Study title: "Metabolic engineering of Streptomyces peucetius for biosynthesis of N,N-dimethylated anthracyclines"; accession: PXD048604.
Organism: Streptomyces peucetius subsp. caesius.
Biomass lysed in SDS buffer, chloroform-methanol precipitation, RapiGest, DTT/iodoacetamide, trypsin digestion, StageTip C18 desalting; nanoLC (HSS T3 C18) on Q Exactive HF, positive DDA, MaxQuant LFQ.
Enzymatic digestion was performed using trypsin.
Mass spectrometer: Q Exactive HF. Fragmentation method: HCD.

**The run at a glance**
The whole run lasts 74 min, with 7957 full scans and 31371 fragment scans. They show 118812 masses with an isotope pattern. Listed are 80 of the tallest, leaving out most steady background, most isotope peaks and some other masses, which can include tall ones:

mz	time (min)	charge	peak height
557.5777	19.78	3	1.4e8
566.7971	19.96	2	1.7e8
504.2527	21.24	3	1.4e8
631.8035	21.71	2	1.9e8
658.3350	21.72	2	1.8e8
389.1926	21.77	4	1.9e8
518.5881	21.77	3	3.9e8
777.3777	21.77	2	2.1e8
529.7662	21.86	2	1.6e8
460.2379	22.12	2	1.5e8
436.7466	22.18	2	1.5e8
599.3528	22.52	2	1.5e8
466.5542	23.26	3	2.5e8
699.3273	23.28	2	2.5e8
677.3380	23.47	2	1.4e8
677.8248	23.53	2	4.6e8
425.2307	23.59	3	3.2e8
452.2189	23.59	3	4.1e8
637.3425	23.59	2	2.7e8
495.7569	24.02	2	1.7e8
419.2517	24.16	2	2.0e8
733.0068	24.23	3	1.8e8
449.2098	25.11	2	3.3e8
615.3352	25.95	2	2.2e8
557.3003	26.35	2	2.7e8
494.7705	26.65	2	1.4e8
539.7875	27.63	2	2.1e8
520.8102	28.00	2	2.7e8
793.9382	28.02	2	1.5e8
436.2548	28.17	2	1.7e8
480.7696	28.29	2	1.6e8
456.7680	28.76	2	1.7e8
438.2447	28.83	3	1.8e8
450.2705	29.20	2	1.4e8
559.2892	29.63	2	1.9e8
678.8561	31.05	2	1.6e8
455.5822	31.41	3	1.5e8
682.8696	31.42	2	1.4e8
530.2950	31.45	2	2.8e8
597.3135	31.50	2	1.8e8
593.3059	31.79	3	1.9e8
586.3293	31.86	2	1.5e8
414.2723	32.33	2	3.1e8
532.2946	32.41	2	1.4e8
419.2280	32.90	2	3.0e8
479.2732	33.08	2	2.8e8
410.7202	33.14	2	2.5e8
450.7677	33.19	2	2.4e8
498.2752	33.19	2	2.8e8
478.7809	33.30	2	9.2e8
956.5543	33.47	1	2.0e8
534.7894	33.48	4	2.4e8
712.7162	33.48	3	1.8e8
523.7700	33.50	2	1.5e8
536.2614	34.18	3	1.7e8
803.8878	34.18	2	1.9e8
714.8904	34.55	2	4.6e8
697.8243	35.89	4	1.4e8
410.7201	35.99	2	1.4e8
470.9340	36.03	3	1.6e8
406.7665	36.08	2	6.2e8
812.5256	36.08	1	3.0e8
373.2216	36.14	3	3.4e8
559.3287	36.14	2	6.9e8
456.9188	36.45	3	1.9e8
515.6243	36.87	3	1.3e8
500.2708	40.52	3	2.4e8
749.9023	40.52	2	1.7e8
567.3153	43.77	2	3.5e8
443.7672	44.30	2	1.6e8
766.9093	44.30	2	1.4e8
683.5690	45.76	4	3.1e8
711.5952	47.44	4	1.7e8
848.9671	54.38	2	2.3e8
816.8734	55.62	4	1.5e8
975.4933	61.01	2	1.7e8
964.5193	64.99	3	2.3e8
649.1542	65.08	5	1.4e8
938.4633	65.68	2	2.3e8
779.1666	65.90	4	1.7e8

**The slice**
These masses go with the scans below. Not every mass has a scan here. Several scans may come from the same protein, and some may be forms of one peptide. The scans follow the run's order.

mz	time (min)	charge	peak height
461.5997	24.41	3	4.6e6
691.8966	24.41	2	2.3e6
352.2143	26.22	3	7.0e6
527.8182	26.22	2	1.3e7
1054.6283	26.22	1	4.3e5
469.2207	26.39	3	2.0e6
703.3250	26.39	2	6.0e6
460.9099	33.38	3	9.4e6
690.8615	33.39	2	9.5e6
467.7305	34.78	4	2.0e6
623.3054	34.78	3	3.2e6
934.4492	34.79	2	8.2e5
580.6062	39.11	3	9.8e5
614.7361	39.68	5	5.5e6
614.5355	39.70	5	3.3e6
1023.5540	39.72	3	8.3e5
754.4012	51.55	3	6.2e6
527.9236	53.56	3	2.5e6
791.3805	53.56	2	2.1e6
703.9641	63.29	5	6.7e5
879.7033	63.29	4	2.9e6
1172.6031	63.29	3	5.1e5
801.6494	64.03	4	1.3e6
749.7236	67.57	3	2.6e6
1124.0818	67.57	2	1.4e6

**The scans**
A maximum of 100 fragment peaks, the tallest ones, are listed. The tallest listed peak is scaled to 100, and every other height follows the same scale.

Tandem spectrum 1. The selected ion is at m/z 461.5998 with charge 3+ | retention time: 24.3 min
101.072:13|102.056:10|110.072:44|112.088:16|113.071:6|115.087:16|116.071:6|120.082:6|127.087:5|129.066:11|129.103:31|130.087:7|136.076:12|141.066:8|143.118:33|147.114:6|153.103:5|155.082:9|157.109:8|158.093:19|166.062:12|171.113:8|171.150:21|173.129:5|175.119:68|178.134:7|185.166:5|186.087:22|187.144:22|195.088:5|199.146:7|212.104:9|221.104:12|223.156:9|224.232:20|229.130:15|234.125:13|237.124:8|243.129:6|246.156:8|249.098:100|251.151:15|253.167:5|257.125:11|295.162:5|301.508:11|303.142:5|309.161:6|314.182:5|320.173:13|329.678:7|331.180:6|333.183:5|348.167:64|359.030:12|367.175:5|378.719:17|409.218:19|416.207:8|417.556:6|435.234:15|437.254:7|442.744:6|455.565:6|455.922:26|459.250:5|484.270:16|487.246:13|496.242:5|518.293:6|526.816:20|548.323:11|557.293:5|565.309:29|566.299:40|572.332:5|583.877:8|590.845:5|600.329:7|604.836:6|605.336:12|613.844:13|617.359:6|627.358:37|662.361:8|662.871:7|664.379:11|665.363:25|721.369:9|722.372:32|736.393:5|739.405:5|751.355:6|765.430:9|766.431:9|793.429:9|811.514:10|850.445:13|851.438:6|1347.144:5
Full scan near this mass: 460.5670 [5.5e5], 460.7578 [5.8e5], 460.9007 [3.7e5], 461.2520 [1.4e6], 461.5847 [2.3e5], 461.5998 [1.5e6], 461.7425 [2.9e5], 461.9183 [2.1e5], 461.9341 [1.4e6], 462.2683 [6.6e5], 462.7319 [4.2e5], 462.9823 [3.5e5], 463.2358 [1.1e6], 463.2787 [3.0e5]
Marked peaks:
m/z 175.12: y1 +R
m/z 627.36: y5
m/z 314.18: y5++
m/z 548.32: y9++
m/z 613.84: y10++ +M
m/z 416.21: b3 +RMQ
m/z 487.25: b4 +A
m/z 600.33: b5 +L
m/z 378.72: b6++ +R
m/z 484.27: b8++ +PN
m/z 604.84: b10++ +IQ
m/z 157.11: y1-H2O
m/z 158.09: y1-NH3
m/z 766.43: y6-NH3
m/z 605.34: y10-NH3++
m/z 739.41: b6-NH3
m/z 459.25: a4
m/z 572.33: a5
m/z 455.92: parent-NH3+++
m/z 101.07: imm(Q)
m/z 112.09: imm(R-NH3)
Candidate: RMQALRPNIQR (prob. 99%)

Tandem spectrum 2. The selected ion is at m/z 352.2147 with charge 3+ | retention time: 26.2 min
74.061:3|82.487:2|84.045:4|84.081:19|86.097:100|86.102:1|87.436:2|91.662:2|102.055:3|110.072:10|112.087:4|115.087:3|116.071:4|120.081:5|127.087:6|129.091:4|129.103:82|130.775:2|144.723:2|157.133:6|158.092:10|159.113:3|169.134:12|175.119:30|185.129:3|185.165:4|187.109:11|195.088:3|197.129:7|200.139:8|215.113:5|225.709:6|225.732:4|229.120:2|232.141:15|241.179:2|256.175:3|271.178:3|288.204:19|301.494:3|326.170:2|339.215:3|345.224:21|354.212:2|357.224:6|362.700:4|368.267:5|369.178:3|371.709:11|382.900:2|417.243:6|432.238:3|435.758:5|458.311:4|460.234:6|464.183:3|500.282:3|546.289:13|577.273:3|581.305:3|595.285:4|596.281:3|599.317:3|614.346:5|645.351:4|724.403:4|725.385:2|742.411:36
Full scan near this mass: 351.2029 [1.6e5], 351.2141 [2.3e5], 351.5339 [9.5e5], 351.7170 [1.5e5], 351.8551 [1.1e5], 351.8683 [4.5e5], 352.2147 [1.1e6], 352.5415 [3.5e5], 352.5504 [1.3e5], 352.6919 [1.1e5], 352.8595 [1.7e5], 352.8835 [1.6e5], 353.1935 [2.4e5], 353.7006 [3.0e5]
Marked peaks:
m/z 175.12: y1 +R
m/z 288.20: y2 +L
m/z 417.24: y3 +E
m/z 546.29: y4 +E
m/z 742.41: y6 +PV
m/z 371.71: y6++
m/z 435.76: y7++ +K
m/z 185.13: b2 +LA
m/z 158.09: y1-NH3
m/z 271.18: y2-NH3
m/z 724.40: y6-H2O
m/z 725.39: y6-NH3
m/z 362.70: y6-H2O++
m/z 197.13: b4-NH3++
m/z 157.13: a2
m/z 200.14: int. AK
m/z 229.12: int. VE
m/z 326.17: int. PVE
m/z 84.05: imm(E-H2O)
m/z 84.08: imm(K-NH3)
m/z 86.10: imm(L/I)
m/z 102.06: imm(E)
m/z 112.09: imm(R-NH3)
Candidate: LAKPVEELR (prob. 99%)

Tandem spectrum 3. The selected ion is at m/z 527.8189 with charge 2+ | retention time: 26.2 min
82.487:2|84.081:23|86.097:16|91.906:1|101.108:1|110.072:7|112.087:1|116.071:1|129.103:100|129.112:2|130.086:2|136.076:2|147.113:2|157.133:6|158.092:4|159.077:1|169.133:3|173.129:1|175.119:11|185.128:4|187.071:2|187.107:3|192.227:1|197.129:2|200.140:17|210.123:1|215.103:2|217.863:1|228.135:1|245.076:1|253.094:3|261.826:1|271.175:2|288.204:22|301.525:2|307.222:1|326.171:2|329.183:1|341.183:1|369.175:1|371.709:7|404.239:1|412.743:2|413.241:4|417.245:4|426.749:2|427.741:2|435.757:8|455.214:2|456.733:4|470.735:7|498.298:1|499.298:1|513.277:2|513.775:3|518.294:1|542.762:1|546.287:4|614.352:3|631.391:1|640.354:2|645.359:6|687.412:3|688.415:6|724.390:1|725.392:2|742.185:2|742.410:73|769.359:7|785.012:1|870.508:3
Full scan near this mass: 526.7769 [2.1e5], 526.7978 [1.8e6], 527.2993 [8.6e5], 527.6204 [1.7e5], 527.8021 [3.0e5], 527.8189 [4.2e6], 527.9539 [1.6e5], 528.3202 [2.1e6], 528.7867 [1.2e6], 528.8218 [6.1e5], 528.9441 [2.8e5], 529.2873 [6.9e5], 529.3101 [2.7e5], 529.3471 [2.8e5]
The same neutral mass as scan 2, at another charge and at about the same time. Recurring here: that scan's b2, y1, y2, y3, y4, y6, y6++ and y7++.
Marked peaks:
m/z 175.12: y1 +R
m/z 288.20: y2 +L
m/z 417.25: y3 +E
m/z 546.29: y4 +E
m/z 645.36: y5 +V
m/z 742.41: y6 +P
m/z 371.71: y6++
m/z 870.51: y7 +K
m/z 435.76: y7++
m/z 185.13: b2 +LA
m/z 158.09: y1-NH3
m/z 271.18: y2-NH3
m/z 725.39: y6-NH3
m/z 426.75: y7-H2O++
m/z 197.13: b4-NH3++
m/z 157.13: a2
m/z 200.14: int. AK
m/z 326.17: int. PVE
m/z 455.21: int. PVEE
m/z 84.08: imm(K-NH3)
m/z 86.10: imm(L/I)
m/z 101.11: imm(K)
m/z 112.09: imm(R-NH3)
m/z 129.11: imm(R)
Candidate: LAKPVEELR (prob. 99%)

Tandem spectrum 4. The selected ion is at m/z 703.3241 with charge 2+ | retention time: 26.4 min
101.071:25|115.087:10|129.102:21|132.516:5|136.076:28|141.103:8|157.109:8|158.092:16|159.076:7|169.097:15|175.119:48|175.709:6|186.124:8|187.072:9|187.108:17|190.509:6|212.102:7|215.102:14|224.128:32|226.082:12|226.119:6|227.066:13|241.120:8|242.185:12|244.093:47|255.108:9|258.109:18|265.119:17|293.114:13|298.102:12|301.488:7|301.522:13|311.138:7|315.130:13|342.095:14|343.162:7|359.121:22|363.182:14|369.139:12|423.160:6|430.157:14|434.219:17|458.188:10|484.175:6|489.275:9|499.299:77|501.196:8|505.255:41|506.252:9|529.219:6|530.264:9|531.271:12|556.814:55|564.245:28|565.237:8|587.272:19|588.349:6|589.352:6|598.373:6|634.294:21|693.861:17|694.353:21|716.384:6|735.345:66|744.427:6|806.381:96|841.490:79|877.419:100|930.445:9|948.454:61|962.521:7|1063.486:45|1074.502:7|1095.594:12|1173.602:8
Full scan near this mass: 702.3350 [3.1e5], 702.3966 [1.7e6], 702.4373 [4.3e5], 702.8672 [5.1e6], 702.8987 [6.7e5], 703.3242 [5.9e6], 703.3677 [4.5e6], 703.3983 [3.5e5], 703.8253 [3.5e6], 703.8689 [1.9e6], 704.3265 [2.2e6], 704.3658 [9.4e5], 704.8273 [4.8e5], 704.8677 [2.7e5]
Marked peaks:
m/z 175.12: y1 +R
m/z 363.18: y3 +GM
m/z 434.22: y4 +A
m/z 505.26: y5 +A
m/z 634.29: y6 +E
m/z 735.35: y7 +T
m/z 806.38: y8 +A
m/z 877.42: y9 +A
m/z 948.45: y10 +A
m/z 1063.49: y11 +D
m/z 215.10: b2 +VD
m/z 343.16: b3 +Q
m/z 458.19: b4 +D
m/z 529.22: b5 +A
m/z 157.11: y1-H2O
m/z 158.09: y1-NH3
m/z 930.45: y10-H2O
m/z 587.27: y12-H2O++
m/z 187.11: a2
m/z 159.08: int. DA-CO
m/z 187.07: int. DA
m/z 244.09: int. DQ
m/z 258.11: int. DAA
m/z 315.13: int. QDA
m/z 359.12: int. DQD
m/z 430.16: int. DQDA
m/z 101.07: imm(Q)
Candidate: VDQDAAATEAAGMR (prob. 99%)

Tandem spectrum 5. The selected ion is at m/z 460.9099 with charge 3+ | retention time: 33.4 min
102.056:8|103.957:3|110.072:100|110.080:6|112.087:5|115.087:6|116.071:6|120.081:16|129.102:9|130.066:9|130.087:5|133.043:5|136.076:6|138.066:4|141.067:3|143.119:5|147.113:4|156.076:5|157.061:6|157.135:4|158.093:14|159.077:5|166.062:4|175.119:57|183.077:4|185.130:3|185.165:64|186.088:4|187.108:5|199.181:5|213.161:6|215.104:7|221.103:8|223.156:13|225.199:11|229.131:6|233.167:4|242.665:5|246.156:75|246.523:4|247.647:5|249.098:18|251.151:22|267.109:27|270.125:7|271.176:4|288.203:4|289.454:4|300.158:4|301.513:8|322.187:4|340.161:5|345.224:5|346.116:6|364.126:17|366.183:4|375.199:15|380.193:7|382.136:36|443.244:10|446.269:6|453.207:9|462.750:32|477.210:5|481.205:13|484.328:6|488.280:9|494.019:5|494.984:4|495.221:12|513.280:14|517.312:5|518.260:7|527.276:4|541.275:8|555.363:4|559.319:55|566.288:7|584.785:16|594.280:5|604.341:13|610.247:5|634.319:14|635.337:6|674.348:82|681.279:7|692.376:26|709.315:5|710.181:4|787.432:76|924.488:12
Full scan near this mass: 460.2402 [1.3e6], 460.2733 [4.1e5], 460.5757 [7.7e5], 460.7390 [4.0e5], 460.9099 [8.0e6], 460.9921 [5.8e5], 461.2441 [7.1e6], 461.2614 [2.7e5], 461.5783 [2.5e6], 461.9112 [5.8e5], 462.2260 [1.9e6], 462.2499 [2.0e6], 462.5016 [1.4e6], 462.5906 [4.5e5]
Marked peaks:
m/z 175.12: y1 +R
m/z 246.16: y2 +A
m/z 375.20: y3 +E
m/z 488.28: y4 +I
m/z 559.32: y5 +A
m/z 674.35: y6 +D
m/z 787.43: y7 +L
m/z 924.49: y8 +H
m/z 462.75: y8++
m/z 527.28: y9++ +E
m/z 584.79: y10++ +D
m/z 634.32: y11++ +V
m/z 213.16: b2 +IV
m/z 158.09: y1-NH3
m/z 229.13: y2-NH3
m/z 518.26: y9-H2O++
m/z 185.17: a2
m/z 157.14: int. AI-CO
m/z 185.13: int. AI
m/z 187.11: int. VD-CO
m/z 215.10: int. VD
m/z 223.16: int. HL-CO
m/z 249.10: int. EH-H2O
m/z 251.15: int. HL
m/z 267.11: int. EH
m/z 300.16: int. LDA
m/z 364.13: int. DEH-H2O
m/z 380.19: int. EHL
m/z 382.14: int. DEH
m/z 481.21: int. VDEH
m/z 495.22: int. DEHL
m/z 102.06: imm(E)
m/z 110.07: imm(H)
m/z 112.09: imm(R-NH3)
Candidate: IVDEHLDAIEAR (prob. 99%)

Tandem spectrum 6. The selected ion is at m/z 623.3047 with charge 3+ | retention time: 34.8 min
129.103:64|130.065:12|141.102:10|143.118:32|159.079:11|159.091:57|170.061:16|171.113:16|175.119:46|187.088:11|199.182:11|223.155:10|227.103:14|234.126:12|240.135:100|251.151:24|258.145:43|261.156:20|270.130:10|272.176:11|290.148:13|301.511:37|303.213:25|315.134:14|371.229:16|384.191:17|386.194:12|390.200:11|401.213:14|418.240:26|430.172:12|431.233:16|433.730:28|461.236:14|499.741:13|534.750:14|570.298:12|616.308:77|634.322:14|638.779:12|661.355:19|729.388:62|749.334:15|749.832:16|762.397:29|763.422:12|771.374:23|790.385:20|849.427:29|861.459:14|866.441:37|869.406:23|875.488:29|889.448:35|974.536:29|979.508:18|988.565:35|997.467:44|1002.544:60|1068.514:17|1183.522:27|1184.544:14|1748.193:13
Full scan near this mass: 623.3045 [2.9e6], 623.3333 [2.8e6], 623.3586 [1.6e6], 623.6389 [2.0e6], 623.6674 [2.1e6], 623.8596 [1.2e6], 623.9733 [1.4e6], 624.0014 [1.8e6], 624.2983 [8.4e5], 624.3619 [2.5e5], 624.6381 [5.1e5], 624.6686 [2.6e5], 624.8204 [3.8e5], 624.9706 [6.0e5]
Marked peaks:
m/z 303.21: y2 +RK
m/z 418.24: y3 +D
m/z 634.32: y5 +TD
m/z 771.37: y6 +H
m/z 386.19: y6++
m/z 997.47: y8 +PE
m/z 1068.51: y9 +A
m/z 534.75: y9++
m/z 1183.52: y10 +D
m/z 749.33: y12++ +WQ
m/z 258.15: b3 +GSL
m/z 371.23: b4 +L
m/z 129.10: y1-H2O
m/z 401.21: y3-NH3
m/z 616.31: y5-H2O
m/z 240.14: b3-H2O
m/z 430.17: int. WQD
m/z 159.09: imm(W)
m/z 749.83: y12++ isotope
Candidate: GSLLWQDAPEHTDDRK (prob. 99%)
Probable second peptide in the scan: KELLTSIAEGGK/2 at m/z 623.36, with y3 261.16, y4 390.20, y5 461.24, y7 661.36, y8 762.40, y9 875.49, y10 988.57

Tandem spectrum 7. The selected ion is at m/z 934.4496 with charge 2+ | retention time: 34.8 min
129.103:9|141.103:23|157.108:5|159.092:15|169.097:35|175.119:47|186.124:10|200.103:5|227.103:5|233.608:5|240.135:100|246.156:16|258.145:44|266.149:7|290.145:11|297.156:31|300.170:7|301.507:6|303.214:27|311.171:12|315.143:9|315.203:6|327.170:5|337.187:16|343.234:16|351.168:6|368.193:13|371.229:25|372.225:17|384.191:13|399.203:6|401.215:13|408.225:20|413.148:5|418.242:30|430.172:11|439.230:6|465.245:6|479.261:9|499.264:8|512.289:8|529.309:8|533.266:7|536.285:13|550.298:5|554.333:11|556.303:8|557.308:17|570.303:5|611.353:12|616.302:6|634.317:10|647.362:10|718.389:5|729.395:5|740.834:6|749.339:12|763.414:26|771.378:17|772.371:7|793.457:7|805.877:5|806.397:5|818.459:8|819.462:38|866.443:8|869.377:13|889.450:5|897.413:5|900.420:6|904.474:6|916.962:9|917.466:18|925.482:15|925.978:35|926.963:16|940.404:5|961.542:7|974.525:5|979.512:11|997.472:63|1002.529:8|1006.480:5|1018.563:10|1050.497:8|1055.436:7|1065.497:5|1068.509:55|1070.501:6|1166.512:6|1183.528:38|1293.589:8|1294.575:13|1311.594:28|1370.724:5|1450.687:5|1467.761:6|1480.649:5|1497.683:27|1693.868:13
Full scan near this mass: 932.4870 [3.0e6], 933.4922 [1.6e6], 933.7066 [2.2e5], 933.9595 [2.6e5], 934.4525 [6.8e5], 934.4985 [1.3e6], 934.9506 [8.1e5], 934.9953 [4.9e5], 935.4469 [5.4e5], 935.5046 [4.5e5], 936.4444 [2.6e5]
Same neutral mass as scan 6, in a different charge state and at about the same time. Recurring here: scan 6's y2, y3, y5, y6, y8, y9, y10 and y12++.
Marked peaks:
m/z 303.21: y2 +RK
m/z 418.24: y3 +D
m/z 533.27: y4 +D
m/z 634.32: y5 +T
m/z 771.38: y6 +H
m/z 900.42: y7 +E
m/z 997.47: y8 +P
m/z 1068.51: y9 +A
m/z 1183.53: y10 +D
m/z 1311.59: y11 +Q
m/z 1497.68: y12 +W
m/z 749.34: y12++
m/z 805.88: y13++ +L
m/z 258.15: b3 +GSL
m/z 371.23: b4 +L
m/z 557.31: b5 +W
m/z 129.10: y1-H2O
m/z 401.22: y3-NH3
m/z 616.30: y5-H2O
m/z 1050.50: y9-H2O
m/z 1166.51: y10-NH3
m/z 1293.59: y11-H2O
m/z 1294.58: y11-NH3
m/z 1480.65: y12-NH3
m/z 740.83: y12-NH3++
m/z 240.14: b3-H2O
m/z 343.23: a4
m/z 141.10: int. AP-CO
m/z 169.10: int. AP
m/z 227.10: int. PE
m/z 300.17: int. LW
m/z 315.14: int. WQ
m/z 430.17: int. WQD
m/z 159.09: imm(W)
Candidate: GSLLWQDAPEHTDDRK (prob. 99%)

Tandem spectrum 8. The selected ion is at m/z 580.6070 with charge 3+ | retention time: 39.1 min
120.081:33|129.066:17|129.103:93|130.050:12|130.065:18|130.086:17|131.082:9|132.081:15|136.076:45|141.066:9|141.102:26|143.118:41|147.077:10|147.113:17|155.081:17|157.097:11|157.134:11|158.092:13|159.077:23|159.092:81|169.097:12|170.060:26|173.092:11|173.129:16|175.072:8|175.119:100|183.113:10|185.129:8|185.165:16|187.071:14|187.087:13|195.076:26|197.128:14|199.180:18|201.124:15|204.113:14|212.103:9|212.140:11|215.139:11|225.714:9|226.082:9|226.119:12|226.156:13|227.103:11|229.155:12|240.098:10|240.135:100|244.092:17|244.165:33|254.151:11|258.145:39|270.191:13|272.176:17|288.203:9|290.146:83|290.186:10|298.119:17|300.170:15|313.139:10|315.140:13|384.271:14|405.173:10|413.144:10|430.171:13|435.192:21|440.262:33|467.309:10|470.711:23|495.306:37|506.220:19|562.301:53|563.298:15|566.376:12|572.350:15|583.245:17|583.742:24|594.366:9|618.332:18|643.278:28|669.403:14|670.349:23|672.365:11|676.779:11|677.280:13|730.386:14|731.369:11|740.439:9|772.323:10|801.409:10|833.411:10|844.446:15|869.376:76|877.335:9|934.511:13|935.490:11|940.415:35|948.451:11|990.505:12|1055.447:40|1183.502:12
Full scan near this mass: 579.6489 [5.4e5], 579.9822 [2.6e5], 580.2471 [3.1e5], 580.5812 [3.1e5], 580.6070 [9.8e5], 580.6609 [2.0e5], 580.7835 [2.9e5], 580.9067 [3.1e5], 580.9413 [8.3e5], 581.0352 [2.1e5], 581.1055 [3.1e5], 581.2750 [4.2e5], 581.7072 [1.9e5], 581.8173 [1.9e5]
Relative to scan 7, this peptide measures about 128.09 Da lighter. Recurring here: scan 7's b3. Moved by the same mass: scan 7's y4 to 405.17 (y3 here), y5 to 506.22 (y4 here), y6 to 643.28 (y5 here), y7 to 772.32 (y6 here), y8 to 869.38 (y7 here).
Marked peaks:
m/z 175.12: y1 +R
m/z 290.15: y2 +D
m/z 405.17: y3 +D
m/z 506.22: y4 +T
m/z 643.28: y5 +H
m/z 772.32: y6 +E
m/z 869.38: y7 +P
m/z 435.19: y7++
m/z 940.42: y8 +A
m/z 470.71: y8++
m/z 1055.45: y9 +D
m/z 1183.50: y10 +Q
m/z 258.15: b3 +GSL
m/z 158.09: y1-NH3
m/z 313.14: y5-H2O++
m/z 583.25: y10-H2O++
m/z 583.74: y10-NH3++
m/z 676.78: y11-NH3++
m/z 240.14: b3-H2O
m/z 430.17: int. WQD
m/z 159.09: imm(W)
m/z 677.28: y11-NH3++ isotope
Candidate: GSLLWQDAPEHTDDR (prob. 99%)
Probable second peptide in the scan: RLPQVGEGDALSAEEISVDGHATKPPAR/5 at m/z 580.91, with b2 270.19, y4 440.26, b4 495.31, y6 669.40, y7 740.44

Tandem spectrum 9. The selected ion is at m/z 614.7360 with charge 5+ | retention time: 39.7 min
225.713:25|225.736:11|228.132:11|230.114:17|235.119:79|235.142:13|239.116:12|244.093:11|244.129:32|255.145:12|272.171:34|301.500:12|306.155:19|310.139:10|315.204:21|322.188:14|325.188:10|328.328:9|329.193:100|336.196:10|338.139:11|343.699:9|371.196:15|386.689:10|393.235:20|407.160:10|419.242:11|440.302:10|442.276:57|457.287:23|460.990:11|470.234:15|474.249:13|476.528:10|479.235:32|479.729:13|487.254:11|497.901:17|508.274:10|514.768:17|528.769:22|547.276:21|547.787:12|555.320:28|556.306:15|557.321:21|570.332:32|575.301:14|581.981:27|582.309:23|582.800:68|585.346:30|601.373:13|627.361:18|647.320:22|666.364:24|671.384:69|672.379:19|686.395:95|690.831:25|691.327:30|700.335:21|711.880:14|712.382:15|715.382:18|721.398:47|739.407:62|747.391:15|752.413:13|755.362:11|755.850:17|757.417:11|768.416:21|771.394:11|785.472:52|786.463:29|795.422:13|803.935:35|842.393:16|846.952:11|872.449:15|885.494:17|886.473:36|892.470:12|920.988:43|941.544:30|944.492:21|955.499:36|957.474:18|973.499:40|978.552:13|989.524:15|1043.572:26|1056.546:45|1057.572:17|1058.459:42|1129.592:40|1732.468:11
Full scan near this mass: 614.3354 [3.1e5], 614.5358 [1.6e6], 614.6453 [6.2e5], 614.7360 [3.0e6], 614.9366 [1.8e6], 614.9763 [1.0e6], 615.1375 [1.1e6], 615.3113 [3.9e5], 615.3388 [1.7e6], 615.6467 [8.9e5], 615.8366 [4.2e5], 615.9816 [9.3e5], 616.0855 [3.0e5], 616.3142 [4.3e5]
Marked peaks:
m/z 329.19: y3 +PGR
m/z 457.29: y4 +K
m/z 585.35: y5 +Q
m/z 686.40: y6 +T
m/z 343.70: y6++
m/z 785.47: y7 +V
m/z 393.24: y7++
m/z 941.54: y9 +GV
m/z 711.88: y13++
m/z 768.42: y14++ +L
m/z 803.94: y15++ +A
m/z 872.45: y16++ +H
m/z 581.98: y16+++
m/z 920.99: y17++ +P
m/z 666.36: y19+++ +GV
m/z 440.30: b4
m/z 555.32: b5 +D
m/z 739.41: b7 +PS
m/z 886.47: b8 +F
m/z 973.50: b9 +S
m/z 487.25: b9++
m/z 1129.59: b11 +VG
m/z 892.47: b17++
m/z 795.42: y15-NH3++
m/z 721.40: b7-H2O
m/z 955.50: b9-H2O
m/z 556.31: b11-H2O++
m/z 244.13: int. SVG
m/z 306.16: int. PHA
m/z 322.19: int. HAL
m/z 419.24: int. PHAL
m/z 712.38: y13++ isotope
Candidate: AVLRDPSFSVGVPHALHTQDGVVTQKPGR at M+1 (prob. 99%)

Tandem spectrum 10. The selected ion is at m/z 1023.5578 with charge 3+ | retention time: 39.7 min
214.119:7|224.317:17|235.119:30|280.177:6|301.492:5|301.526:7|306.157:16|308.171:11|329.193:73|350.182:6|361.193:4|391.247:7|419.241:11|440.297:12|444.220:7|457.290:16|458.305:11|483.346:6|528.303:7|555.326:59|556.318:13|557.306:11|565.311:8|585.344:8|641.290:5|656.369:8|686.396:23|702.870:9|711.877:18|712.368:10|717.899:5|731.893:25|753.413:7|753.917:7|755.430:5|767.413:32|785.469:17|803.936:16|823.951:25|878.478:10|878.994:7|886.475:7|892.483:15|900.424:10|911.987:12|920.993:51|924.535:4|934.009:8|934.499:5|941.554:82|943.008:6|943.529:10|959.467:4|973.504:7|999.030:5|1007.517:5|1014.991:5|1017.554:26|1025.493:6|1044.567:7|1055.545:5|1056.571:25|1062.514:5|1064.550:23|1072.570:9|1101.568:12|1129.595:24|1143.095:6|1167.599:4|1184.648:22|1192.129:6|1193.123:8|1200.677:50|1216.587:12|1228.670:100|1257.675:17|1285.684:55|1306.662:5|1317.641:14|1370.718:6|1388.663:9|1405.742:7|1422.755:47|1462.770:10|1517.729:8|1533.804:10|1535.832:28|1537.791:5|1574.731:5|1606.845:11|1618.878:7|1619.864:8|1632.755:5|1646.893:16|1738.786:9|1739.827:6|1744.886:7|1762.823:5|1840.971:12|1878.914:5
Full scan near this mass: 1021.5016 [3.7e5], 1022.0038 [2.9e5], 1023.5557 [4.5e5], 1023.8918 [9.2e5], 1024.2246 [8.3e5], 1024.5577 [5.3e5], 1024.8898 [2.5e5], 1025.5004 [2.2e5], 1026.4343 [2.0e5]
Marked peaks:
m/z 329.19: y3 +PGR
m/z 457.29: y4 +K
m/z 585.34: y5 +Q
m/z 686.40: y6 +T
m/z 785.47: y7 +V
m/z 941.55: y9 +GV
m/z 1056.57: y10 +D
m/z 1184.65: y11 +Q
m/z 1285.68: y12 +T
m/z 1422.76: y13 +H
m/z 711.88: y13++
m/z 1535.83: y14 +L
m/z 1606.85: y15 +A
m/z 803.94: y15++
m/z 1840.97: y17 +PH
m/z 920.99: y17++
m/z 999.03: y19++ +GV
m/z 1257.68: y24++
m/z 440.30: b4
m/z 555.33: b5 +D
m/z 886.48: b8 +PSF
m/z 973.50: b9 +S
m/z 1072.57: b10 +V
m/z 1129.60: b11 +G
m/z 565.31: b11++
m/z 1228.67: b12 +V
m/z 1462.77: b14 +PH
m/z 731.89: b14++
m/z 1533.80: b15 +A
m/z 767.41: b15++
m/z 1646.89: b16 +L
m/z 823.95: b16++
m/z 892.48: b17++ +H
m/z 943.01: b18++ +T
m/z 1064.55: b20++ +QD
m/z 1192.13: b23++ +GVV
m/z 1306.66: b25++ +TQ
m/z 1370.72: b26++ +K
m/z 924.54: y9-NH3
m/z 1167.60: y11-NH3
m/z 1405.74: y13-NH3
m/z 702.87: y13-H2O++
m/z 911.99: y17-H2O++
m/z 1055.55: b10-NH3
m/z 934.01: b18-H2O++
m/z 934.50: b18-NH3++
m/z 1200.68: a12
m/z 1017.55: parent-H2O+++
m/z 235.12: int. PH
m/z 306.16: int. PHA
m/z 419.24: int. PHAL
Candidate: AVLRDPSFSVGVPHALHTQDGVVTQKPGR (prob. 99%)

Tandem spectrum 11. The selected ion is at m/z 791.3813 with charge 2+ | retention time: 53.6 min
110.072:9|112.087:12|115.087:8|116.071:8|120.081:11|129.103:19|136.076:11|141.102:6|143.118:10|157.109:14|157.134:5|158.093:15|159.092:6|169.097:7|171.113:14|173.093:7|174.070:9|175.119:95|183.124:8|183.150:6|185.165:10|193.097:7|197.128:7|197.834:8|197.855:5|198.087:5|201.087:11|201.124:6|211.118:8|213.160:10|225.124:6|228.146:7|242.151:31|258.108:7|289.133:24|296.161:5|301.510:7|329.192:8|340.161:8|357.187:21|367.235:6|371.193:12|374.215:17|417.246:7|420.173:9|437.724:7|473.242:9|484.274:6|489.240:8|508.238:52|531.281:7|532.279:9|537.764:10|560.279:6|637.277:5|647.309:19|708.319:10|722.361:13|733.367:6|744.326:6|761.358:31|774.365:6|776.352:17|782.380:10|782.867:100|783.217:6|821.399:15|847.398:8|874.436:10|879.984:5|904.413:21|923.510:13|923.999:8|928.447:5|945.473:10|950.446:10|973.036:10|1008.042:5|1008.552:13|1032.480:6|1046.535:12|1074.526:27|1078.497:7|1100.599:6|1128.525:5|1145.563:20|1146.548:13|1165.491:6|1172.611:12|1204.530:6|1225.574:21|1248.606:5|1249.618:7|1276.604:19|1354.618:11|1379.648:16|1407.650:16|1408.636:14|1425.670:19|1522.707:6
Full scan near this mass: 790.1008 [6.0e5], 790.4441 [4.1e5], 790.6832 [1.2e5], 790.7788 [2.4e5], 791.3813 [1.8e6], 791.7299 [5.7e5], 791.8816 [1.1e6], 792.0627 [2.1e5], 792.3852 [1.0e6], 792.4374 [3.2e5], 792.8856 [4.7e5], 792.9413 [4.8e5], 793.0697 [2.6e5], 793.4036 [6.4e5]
Marked peaks:
m/z 175.12: y1 +R
m/z 508.24: y4 +AMM
m/z 637.28: y5 +E
m/z 708.32: y6 +A
m/z 821.40: y7 +I
m/z 950.45: y8 +E
m/z 1078.50: y9 +Q
m/z 1225.57: y10 +F
m/z 1354.62: y11 +E
m/z 1425.67: y12 +A
m/z 228.15: b2 +RA
m/z 357.19: b3 +E
m/z 761.36: b6 +FQE
m/z 874.44: b7 +I
m/z 437.72: b7++
m/z 945.47: b8 +A
m/z 473.24: b8++
m/z 1074.53: b9 +E
m/z 537.76: b9++
m/z 1145.56: b10 +A
m/z 1276.60: b11 +M
m/z 1407.65: b12 +M
m/z 157.11: y1-H2O
m/z 158.09: y1-NH3
m/z 289.13: y2-NH3
m/z 420.17: y3-NH3
m/z 1408.64: y12-NH3
m/z 211.12: b2-NH3
m/z 340.16: b3-NH3
m/z 744.33: b6-NH3
m/z 928.45: b8-NH3
m/z 1128.53: b10-NH3
m/z 329.19: a3
m/z 733.37: a6
m/z 1046.54: a9
m/z 1248.61: a11
m/z 1379.65: a12
m/z 782.38: parent-H2O++
m/z 782.87: parent-NH3++
m/z 173.09: int. AE-CO
m/z 201.09: int. AE
m/z 258.11: int. QE
m/z 371.19: int. QEI
m/z 112.09: imm(R-NH3)
m/z 120.08: imm(F)
m/z 1249.62: a11 isotope
Candidate: RAEFQEIAEAMMR (prob. 99%)

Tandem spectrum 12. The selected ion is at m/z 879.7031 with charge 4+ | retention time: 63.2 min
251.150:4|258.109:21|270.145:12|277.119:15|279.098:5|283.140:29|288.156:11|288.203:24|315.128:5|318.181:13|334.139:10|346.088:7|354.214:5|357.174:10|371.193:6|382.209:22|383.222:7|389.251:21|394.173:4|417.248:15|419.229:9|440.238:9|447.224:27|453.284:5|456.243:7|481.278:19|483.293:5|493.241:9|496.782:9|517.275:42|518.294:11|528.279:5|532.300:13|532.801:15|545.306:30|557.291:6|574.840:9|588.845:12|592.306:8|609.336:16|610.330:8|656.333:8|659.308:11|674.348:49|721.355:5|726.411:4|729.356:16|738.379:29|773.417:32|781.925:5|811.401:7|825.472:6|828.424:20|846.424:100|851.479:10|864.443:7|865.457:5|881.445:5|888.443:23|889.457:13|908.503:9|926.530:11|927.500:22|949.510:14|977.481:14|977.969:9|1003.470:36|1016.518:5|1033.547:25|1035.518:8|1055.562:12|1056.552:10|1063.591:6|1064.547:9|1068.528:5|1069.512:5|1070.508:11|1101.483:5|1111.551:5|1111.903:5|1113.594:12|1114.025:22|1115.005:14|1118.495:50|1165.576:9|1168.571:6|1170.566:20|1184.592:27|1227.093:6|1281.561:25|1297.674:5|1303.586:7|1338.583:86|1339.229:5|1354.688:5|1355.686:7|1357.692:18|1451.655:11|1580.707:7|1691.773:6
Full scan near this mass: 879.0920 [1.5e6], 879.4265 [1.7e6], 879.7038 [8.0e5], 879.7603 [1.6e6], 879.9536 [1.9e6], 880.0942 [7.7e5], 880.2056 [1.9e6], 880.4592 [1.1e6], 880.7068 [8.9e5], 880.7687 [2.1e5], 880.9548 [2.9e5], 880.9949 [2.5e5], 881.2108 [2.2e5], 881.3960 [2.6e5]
Marked peaks:
m/z 389.25: y3 +ITR
m/z 1033.55: y8
m/z 517.28: y8++
m/z 846.42: y14++
m/z 977.48: y16++ +FD
m/z 1070.51: y18++ +AD
m/z 1114.03: y19++ +S
m/z 1170.57: y20++ +L
m/z 1227.09: y21++ +L
m/z 1068.53: y28+++
m/z 726.41: b7
m/z 825.47: b8 +V
m/z 926.53: b9 +T
m/z 1063.59: b10 +H
m/z 532.30: b10++
m/z 588.85: b11++ +L
m/z 781.93: b15++
m/z 828.42: b23+++
m/z 1016.52: y8-NH3
m/z 481.28: b5-H2O
m/z 609.34: b6-H2O
m/z 610.33: b6-NH3
m/z 773.42: b15-NH3++
m/z 315.13: int. GEQ
m/z 334.14: int. ADF
m/z 456.24: int. EQVV
m/z 659.31: int. PAFVED
m/z 532.80: b10++ isotope
Candidate: IAKGEQVVTHLLSADFDPAFVEDPERFDITR (prob. 90%)
Probable second peptide in the scan: LGFEPGQVVQEIGYDDDVEQELR/3 at m/z 879.09, with y2 288.20, b3 318.18, y3 417.25, b4 447.22, y4 545.31, y5 674.35, b7 729.36, y7 888.44, b9 927.50, y8 1003.47, y9 1118.50, b11 1184.59, y10 1281.56, b12 1297.67, y11 1338.58, y13 1580.71

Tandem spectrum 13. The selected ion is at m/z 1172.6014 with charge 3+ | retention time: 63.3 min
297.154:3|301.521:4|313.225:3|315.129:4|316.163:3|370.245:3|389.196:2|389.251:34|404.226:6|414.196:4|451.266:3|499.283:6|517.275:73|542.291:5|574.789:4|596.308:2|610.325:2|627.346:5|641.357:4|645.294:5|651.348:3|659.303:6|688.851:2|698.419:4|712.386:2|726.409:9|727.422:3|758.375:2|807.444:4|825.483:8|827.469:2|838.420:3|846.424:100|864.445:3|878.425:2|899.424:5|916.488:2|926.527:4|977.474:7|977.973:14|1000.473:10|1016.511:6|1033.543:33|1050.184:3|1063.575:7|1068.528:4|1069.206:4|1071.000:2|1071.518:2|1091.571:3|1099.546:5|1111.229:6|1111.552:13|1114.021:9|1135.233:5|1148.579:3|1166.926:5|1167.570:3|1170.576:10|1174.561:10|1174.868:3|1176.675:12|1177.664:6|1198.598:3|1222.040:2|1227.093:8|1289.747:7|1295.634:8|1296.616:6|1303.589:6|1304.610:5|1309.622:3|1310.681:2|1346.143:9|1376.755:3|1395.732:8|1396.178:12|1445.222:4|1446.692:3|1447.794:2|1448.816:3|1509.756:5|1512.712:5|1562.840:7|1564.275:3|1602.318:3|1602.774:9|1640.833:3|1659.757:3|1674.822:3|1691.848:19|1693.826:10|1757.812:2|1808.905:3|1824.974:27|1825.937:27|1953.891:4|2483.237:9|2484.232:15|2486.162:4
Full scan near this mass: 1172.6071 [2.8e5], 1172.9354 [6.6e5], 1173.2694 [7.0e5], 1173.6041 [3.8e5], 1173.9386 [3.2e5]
The same neutral mass as scan 12, in a different charge state and at about the same time. Recurring here: scan 12's y8, y8++, y14++, y16++, y19++, y20++, y21++ and y28+++.
Marked peaks:
m/z 389.25: y3 +ITR
m/z 651.35: y5 +FD
m/z 807.44: y6 +R
m/z 404.23: y6++
m/z 1033.54: y8 +PE
m/z 517.28: y8++
m/z 1148.58: y9 +D
m/z 574.79: y9++
m/z 688.85: y11++ +VE
m/z 1691.85: y14 +PAF
m/z 846.42: y14++
m/z 977.47: y16++ +FD
m/z 1114.02: y19++ +SAD
m/z 1170.58: y20++ +L
m/z 1227.09: y21++ +L
m/z 1295.63: y22++ +H
m/z 1346.14: y23++ +T
m/z 1445.22: y25++ +VV
m/z 1068.53: y28+++ +GEQ
m/z 1111.23: y29+++ +K
m/z 313.23: b3 +IAK
m/z 370.25: b4 +G
m/z 499.28: b5 +E
m/z 627.35: b6 +Q
m/z 726.41: b7 +V
m/z 825.48: b8 +V
m/z 926.53: b9 +T
m/z 1063.58: b10 +H
m/z 1176.68: b11 +L
m/z 1289.75: b12 +L
m/z 1562.84: b15 +SAD
m/z 1824.97: b17 +FD
m/z 2483.24: b23
m/z 1564.28: b28++
m/z 1016.51: y8-NH3
m/z 1674.82: y14-NH3
m/z 610.33: b6-NH3
m/z 698.42: a7
m/z 1166.93: parent-NH3+++
m/z 315.13: int. GEQ
m/z 316.16: int. PAF
m/z 414.20: int. GEQV
m/z 451.27: int. VTHL
m/z 659.30: int. PAFVED
m/z 977.97: y16++ isotope
m/z 2484.23: b23 isotope
Candidate: IAKGEQVVTHLLSADFDPAFVEDPERFDITR (prob. 99%)

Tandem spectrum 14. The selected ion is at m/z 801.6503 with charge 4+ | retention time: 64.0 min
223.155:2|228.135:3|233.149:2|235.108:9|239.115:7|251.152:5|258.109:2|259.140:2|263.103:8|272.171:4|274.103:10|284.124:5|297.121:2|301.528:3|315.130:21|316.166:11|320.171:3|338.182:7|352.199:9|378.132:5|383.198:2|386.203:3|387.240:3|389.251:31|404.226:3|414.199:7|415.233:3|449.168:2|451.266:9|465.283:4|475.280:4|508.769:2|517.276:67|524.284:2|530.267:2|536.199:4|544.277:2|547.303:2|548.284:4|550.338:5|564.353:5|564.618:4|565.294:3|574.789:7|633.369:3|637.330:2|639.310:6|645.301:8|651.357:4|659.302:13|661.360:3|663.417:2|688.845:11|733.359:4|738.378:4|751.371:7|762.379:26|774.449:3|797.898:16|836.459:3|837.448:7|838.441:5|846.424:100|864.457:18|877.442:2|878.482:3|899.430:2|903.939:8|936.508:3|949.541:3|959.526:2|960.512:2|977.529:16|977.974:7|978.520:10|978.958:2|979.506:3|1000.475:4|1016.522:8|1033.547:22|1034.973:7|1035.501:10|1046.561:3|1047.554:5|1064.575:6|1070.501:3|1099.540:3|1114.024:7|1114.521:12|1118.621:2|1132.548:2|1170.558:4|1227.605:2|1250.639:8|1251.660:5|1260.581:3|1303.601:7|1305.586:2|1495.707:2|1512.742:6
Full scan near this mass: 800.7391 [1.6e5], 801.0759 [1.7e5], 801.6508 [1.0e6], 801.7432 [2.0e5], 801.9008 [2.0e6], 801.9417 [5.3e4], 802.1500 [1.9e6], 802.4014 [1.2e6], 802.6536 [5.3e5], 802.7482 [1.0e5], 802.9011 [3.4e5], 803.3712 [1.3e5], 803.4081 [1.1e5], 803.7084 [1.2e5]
Against scan 13, this peptide measures about 312.21 Da lighter. Shared peaks include scan 13's y6++, y8, y8++, y9++, y11++, y14++, y19++ and y20++. Moved by the same mass: scan 13's b6 to 315.13 (b3 here), b7 to 414.20 (b4 here), b10 to 751.37 (b7 here), b11 to 864.46 (b8 here), b15 to 1250.64 (b12 here).
Marked peaks:
m/z 389.25: y3 +ITR
m/z 404.23: y6++ +RFD
m/z 1033.55: y8 +PE
m/z 517.28: y8++
m/z 574.79: y9++ +D
m/z 639.31: y10++ +E
m/z 688.85: y11++ +V
m/z 762.38: y12++ +F
m/z 797.90: y13++ +A
m/z 846.42: y14++ +P
m/z 564.62: y14+++
m/z 903.94: y15++ +D
m/z 1070.50: y18++ +ADF
m/z 1114.02: y19++ +S
m/z 1170.56: y20++ +L
m/z 315.13: b3 +GEQ
m/z 414.20: b4 +V
m/z 751.37: b7 +VTH
m/z 864.46: b8 +L
m/z 1064.58: b10 +LS
m/z 1250.64: b12 +AD
m/z 1512.74: b14 +FD
m/z 259.14: y2-NH3
m/z 1016.52: y8-NH3
m/z 1260.58: y10-NH3
m/z 297.12: b3-H2O
m/z 733.36: b7-H2O
m/z 959.53: b9-H2O
m/z 960.51: b9-NH3
m/z 1046.56: b10-H2O
m/z 1047.55: b10-NH3
m/z 1495.71: b14-NH3
m/z 386.20: a4
m/z 836.46: a8
m/z 223.16: int. HL-CO
m/z 228.14: int. QV
m/z 235.11: int. DF-CO
m/z 239.12: int. TH
m/z 251.15: int. HL
m/z 258.11: int. EQ
m/z 263.10: int. DF
m/z 274.10: int. SAD
m/z 284.12: int. DPA
m/z 316.17: int. PAF
m/z 320.17: int. VTH-H2O
m/z 338.18: int. VTH
m/z 352.20: int. THL
m/z 378.13: int. DFD
m/z 415.23: int. PAFV
m/z 449.17: int. ADFD
m/z 451.27: int. VTHL
m/z 465.28: int. THLL
m/z 544.28: int. PAFVE
m/z 645.30: int. PERFD
m/z 659.30: int. PAFVED
m/z 1114.52: y19++ isotope
Candidate: GEQVVTHLLSADFDPAFVEDPERFDITR (prob. 99%)

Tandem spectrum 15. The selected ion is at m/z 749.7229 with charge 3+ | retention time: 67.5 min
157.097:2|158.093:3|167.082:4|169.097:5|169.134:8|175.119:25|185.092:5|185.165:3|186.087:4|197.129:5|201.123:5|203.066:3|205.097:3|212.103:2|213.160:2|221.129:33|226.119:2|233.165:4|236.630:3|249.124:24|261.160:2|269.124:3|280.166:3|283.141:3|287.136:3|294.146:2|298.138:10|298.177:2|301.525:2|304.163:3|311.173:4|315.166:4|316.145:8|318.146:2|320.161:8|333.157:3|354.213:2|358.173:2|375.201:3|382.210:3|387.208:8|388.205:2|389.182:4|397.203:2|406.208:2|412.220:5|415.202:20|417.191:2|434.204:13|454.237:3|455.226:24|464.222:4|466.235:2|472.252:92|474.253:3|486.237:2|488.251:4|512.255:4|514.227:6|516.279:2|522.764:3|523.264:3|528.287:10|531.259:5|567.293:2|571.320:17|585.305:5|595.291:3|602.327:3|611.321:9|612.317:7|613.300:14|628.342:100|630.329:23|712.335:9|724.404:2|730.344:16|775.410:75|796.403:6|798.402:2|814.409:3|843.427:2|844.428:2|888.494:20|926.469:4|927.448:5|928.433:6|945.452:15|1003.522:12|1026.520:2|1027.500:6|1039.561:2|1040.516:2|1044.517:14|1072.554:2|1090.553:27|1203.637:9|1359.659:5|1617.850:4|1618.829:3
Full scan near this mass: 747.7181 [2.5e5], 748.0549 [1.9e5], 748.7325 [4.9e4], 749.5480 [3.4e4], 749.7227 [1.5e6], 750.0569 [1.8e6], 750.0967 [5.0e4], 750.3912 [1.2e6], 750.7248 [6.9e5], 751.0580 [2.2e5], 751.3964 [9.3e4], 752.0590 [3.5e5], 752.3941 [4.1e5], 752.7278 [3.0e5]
Marked peaks:
m/z 175.12: y1 +R
m/z 304.16: y2 +E
m/z 375.20: y3 +A
m/z 472.25: y4 +P
m/z 236.63: y4++
m/z 571.32: y5 +V
m/z 628.34: y6 +G
m/z 775.41: y7 +F
m/z 388.21: y7++
m/z 888.49: y8 +L
m/z 1003.52: y9 +D
m/z 1090.55: y10 +S
m/z 1203.64: y11 +I
m/z 602.33: y11++
m/z 249.12: b2 +TF
m/z 320.16: b3 +A
m/z 434.20: b4 +N
m/z 531.26: b5 +P
m/z 630.33: b6 +V
m/z 814.41: b8 +PS
m/z 945.45: b9 +M
m/z 1044.52: b10 +V
m/z 1359.66: b13 +ISD
m/z 158.09: y1-NH3
m/z 287.14: y2-NH3
m/z 358.17: y3-NH3
m/z 454.24: y4-H2O
m/z 455.23: y4-NH3
m/z 611.32: y6-NH3
m/z 514.23: b5-NH3
m/z 612.32: b6-H2O
m/z 613.30: b6-NH3
m/z 796.40: b8-H2O
m/z 927.45: b9-H2O
m/z 928.43: b9-NH3
m/z 1027.50: b10-NH3
m/z 221.13: a2
m/z 406.21: a4
m/z 157.10: int. GV
m/z 167.08: int. PS-H2O
m/z 169.10: int. PA
m/z 169.13: int. PV-CO
m/z 185.09: int. PS
m/z 185.17: int. VI-CO
m/z 186.09: int. AN
m/z 197.13: int. PV
m/z 201.12: int. IS
m/z 203.07: int. SD
m/z 205.10: int. FG
m/z 212.10: int. NP
m/z 213.16: int. VI
m/z 233.17: int. LF-CO
m/z 261.16: int. LF
m/z 283.14: int. ANP
m/z 298.14: int. PAE
m/z 311.17: int. NPV
m/z 333.16: int. FAN
m/z 382.21: int. ANPV
m/z 415.20: int. VPSM
m/z 512.26: int. PVPSM
m/z 528.29: int. PSMVI
Candidate: TFANPVPSMVISDLFGVPAER (prob. 99%)

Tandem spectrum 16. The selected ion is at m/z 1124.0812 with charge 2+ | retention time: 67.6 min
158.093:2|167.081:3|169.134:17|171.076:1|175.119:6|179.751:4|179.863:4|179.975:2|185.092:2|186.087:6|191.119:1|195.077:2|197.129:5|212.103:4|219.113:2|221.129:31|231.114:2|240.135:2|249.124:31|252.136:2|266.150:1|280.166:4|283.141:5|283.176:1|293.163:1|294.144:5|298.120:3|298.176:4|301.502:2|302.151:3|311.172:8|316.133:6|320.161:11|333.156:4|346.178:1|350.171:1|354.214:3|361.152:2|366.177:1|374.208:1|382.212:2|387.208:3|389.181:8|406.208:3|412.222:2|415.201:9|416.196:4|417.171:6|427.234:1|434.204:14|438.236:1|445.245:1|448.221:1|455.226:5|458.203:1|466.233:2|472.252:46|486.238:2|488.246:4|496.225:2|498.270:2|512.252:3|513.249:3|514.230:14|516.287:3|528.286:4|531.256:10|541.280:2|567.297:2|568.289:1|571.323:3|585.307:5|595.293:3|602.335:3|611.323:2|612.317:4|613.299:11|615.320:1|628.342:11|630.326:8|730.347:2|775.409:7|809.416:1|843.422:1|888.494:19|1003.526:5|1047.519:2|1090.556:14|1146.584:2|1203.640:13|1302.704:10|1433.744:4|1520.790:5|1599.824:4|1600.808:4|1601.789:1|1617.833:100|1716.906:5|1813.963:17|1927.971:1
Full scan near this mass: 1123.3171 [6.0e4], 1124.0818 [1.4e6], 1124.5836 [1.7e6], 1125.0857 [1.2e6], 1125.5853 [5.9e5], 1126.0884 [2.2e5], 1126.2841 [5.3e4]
Same neutral mass as scan 15, in a different charge state and at about the same time. The peaks in common include scan 15's y4, y5, y6, y7, y8, y9, y10 and y11.
Marked peaks:
m/z 175.12: y1 +R
m/z 472.25: y4 +PAE
m/z 571.32: y5 +V
m/z 628.34: y6 +G
m/z 775.41: y7 +F
m/z 888.49: y8 +L
m/z 1003.53: y9 +D
m/z 1090.56: y10 +S
m/z 1203.64: y11 +I
m/z 1302.70: y12 +V
m/z 1433.74: y13 +M
m/z 1520.79: y14 +S
m/z 1617.83: y15 +P
m/z 809.42: y15++
m/z 1716.91: y16 +V
m/z 1813.96: y17 +P
m/z 249.12: b2 +TF
m/z 320.16: b3 +A
m/z 434.20: b4 +N
m/z 531.26: b5 +P
m/z 630.33: b6 +V
m/z 158.09: y1-NH3
m/z 455.23: y4-NH3
m/z 611.32: y6-NH3
m/z 1599.82: y15-H2O
m/z 1600.81: y15-NH3
m/z 231.11: b2-H2O
m/z 302.15: b3-H2O
m/z 416.20: b4-H2O
m/z 513.25: b5-H2O
m/z 514.23: b5-NH3
m/z 612.32: b6-H2O
m/z 613.30: b6-NH3
m/z 1601.79: b15-H2O
m/z 221.13: a2
m/z 406.21: a4
m/z 602.34: a6
m/z 167.08: int. PS-H2O
m/z 169.13: int. PV-CO
m/z 185.09: int. PS
m/z 186.09: int. AN
m/z 191.12: int. FA-CO
m/z 197.13: int. PV
m/z 212.10: int. NP
m/z 219.11: int. FA
m/z 283.14: int. ANP
m/z 298.12: int. PSM-H2O
m/z 311.17: int. NPV
m/z 316.13: int. PSM
m/z 333.16: int. FAN
m/z 382.21: int. ANPV
m/z 415.20: int. VPSM
m/z 512.25: int. PVPSM
m/z 528.29: int. PSMVI
m/z 615.32: int. PSMVIS
Candidate: TFANPVPSMVISDLFGVPAER (prob. 99%)

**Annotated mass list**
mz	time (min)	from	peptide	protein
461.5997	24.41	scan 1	RMQALRPNIQR	Putative cytochrome P450 (Q70AS3)
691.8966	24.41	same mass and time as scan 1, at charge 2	RMQALRPNIQR	Putative cytochrome P450 (Q70AS3)
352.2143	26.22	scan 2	LAKPVEELR	Putative cytochrome P450 (Q70AS3)
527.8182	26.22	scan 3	LAKPVEELR	Putative cytochrome P450 (Q70AS3)
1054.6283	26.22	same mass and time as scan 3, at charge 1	LAKPVEELR	Putative cytochrome P450 (Q70AS3)
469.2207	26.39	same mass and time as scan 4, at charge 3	VDQDAAATEAAGMR	Putative cytochrome P450 (Q70AS3)
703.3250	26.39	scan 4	VDQDAAATEAAGMR	Putative cytochrome P450 (Q70AS3)
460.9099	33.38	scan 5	IVDEHLDAIEAR	Putative cytochrome P450 (Q70AS3)
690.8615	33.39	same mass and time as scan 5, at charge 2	IVDEHLDAIEAR	Putative cytochrome P450 (Q70AS3)
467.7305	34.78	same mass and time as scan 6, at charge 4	GSLLWQDAPEHTDDRK	Putative cytochrome P450 (Q70AS3)
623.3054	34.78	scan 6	GSLLWQDAPEHTDDRK	Putative cytochrome P450 (Q70AS3)
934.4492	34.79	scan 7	GSLLWQDAPEHTDDRK	Putative cytochrome P450 (Q70AS3)
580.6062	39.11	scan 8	GSLLWQDAPEHTDDR	Putative cytochrome P450 (Q70AS3)
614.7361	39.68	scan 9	AVLRDPSFSVGVPHALHTQDGVVTQKPGR at M+1	Putative cytochrome P450 (Q70AS3)
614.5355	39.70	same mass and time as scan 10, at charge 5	AVLRDPSFSVGVPHALHTQDGVVTQKPGR	Putative cytochrome P450 (Q70AS3)
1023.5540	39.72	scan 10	AVLRDPSFSVGVPHALHTQDGVVTQKPGR	Putative cytochrome P450 (Q70AS3)
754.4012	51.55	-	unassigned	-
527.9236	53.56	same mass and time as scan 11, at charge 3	RAEFQEIAEAMMR	Putative cytochrome P450 (Q70AS3)
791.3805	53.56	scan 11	RAEFQEIAEAMMR	Putative cytochrome P450 (Q70AS3)
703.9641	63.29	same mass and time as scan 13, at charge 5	IAKGEQVVTHLLSADFDPAFVEDPERFDITR	Putative cytochrome P450 (Q70AS3)
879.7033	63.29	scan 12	IAKGEQVVTHLLSADFDPAFVEDPERFDITR	Putative cytochrome P450 (Q70AS3)
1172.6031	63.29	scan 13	IAKGEQVVTHLLSADFDPAFVEDPERFDITR	Putative cytochrome P450 (Q70AS3)
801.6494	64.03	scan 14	GEQVVTHLLSADFDPAFVEDPERFDITR	Putative cytochrome P450 (Q70AS3)
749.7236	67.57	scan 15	TFANPVPSMVISDLFGVPAER	Putative cytochrome P450 (Q70AS3)
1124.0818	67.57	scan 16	TFANPVPSMVISDLFGVPAER	Putative cytochrome P450 (Q70AS3)

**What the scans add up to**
- Scans 1, 2, 3, 4, 5, 6, 7, 8, 9, 10, 11, 12, 13, 14, 15 and 16: 11 peptides of Putative cytochrome P450 (cyp7863, Q70AS3). These scans cover residues 56-100, 110-132, 141-188, 303-333 and 374-382 of its 399 residues.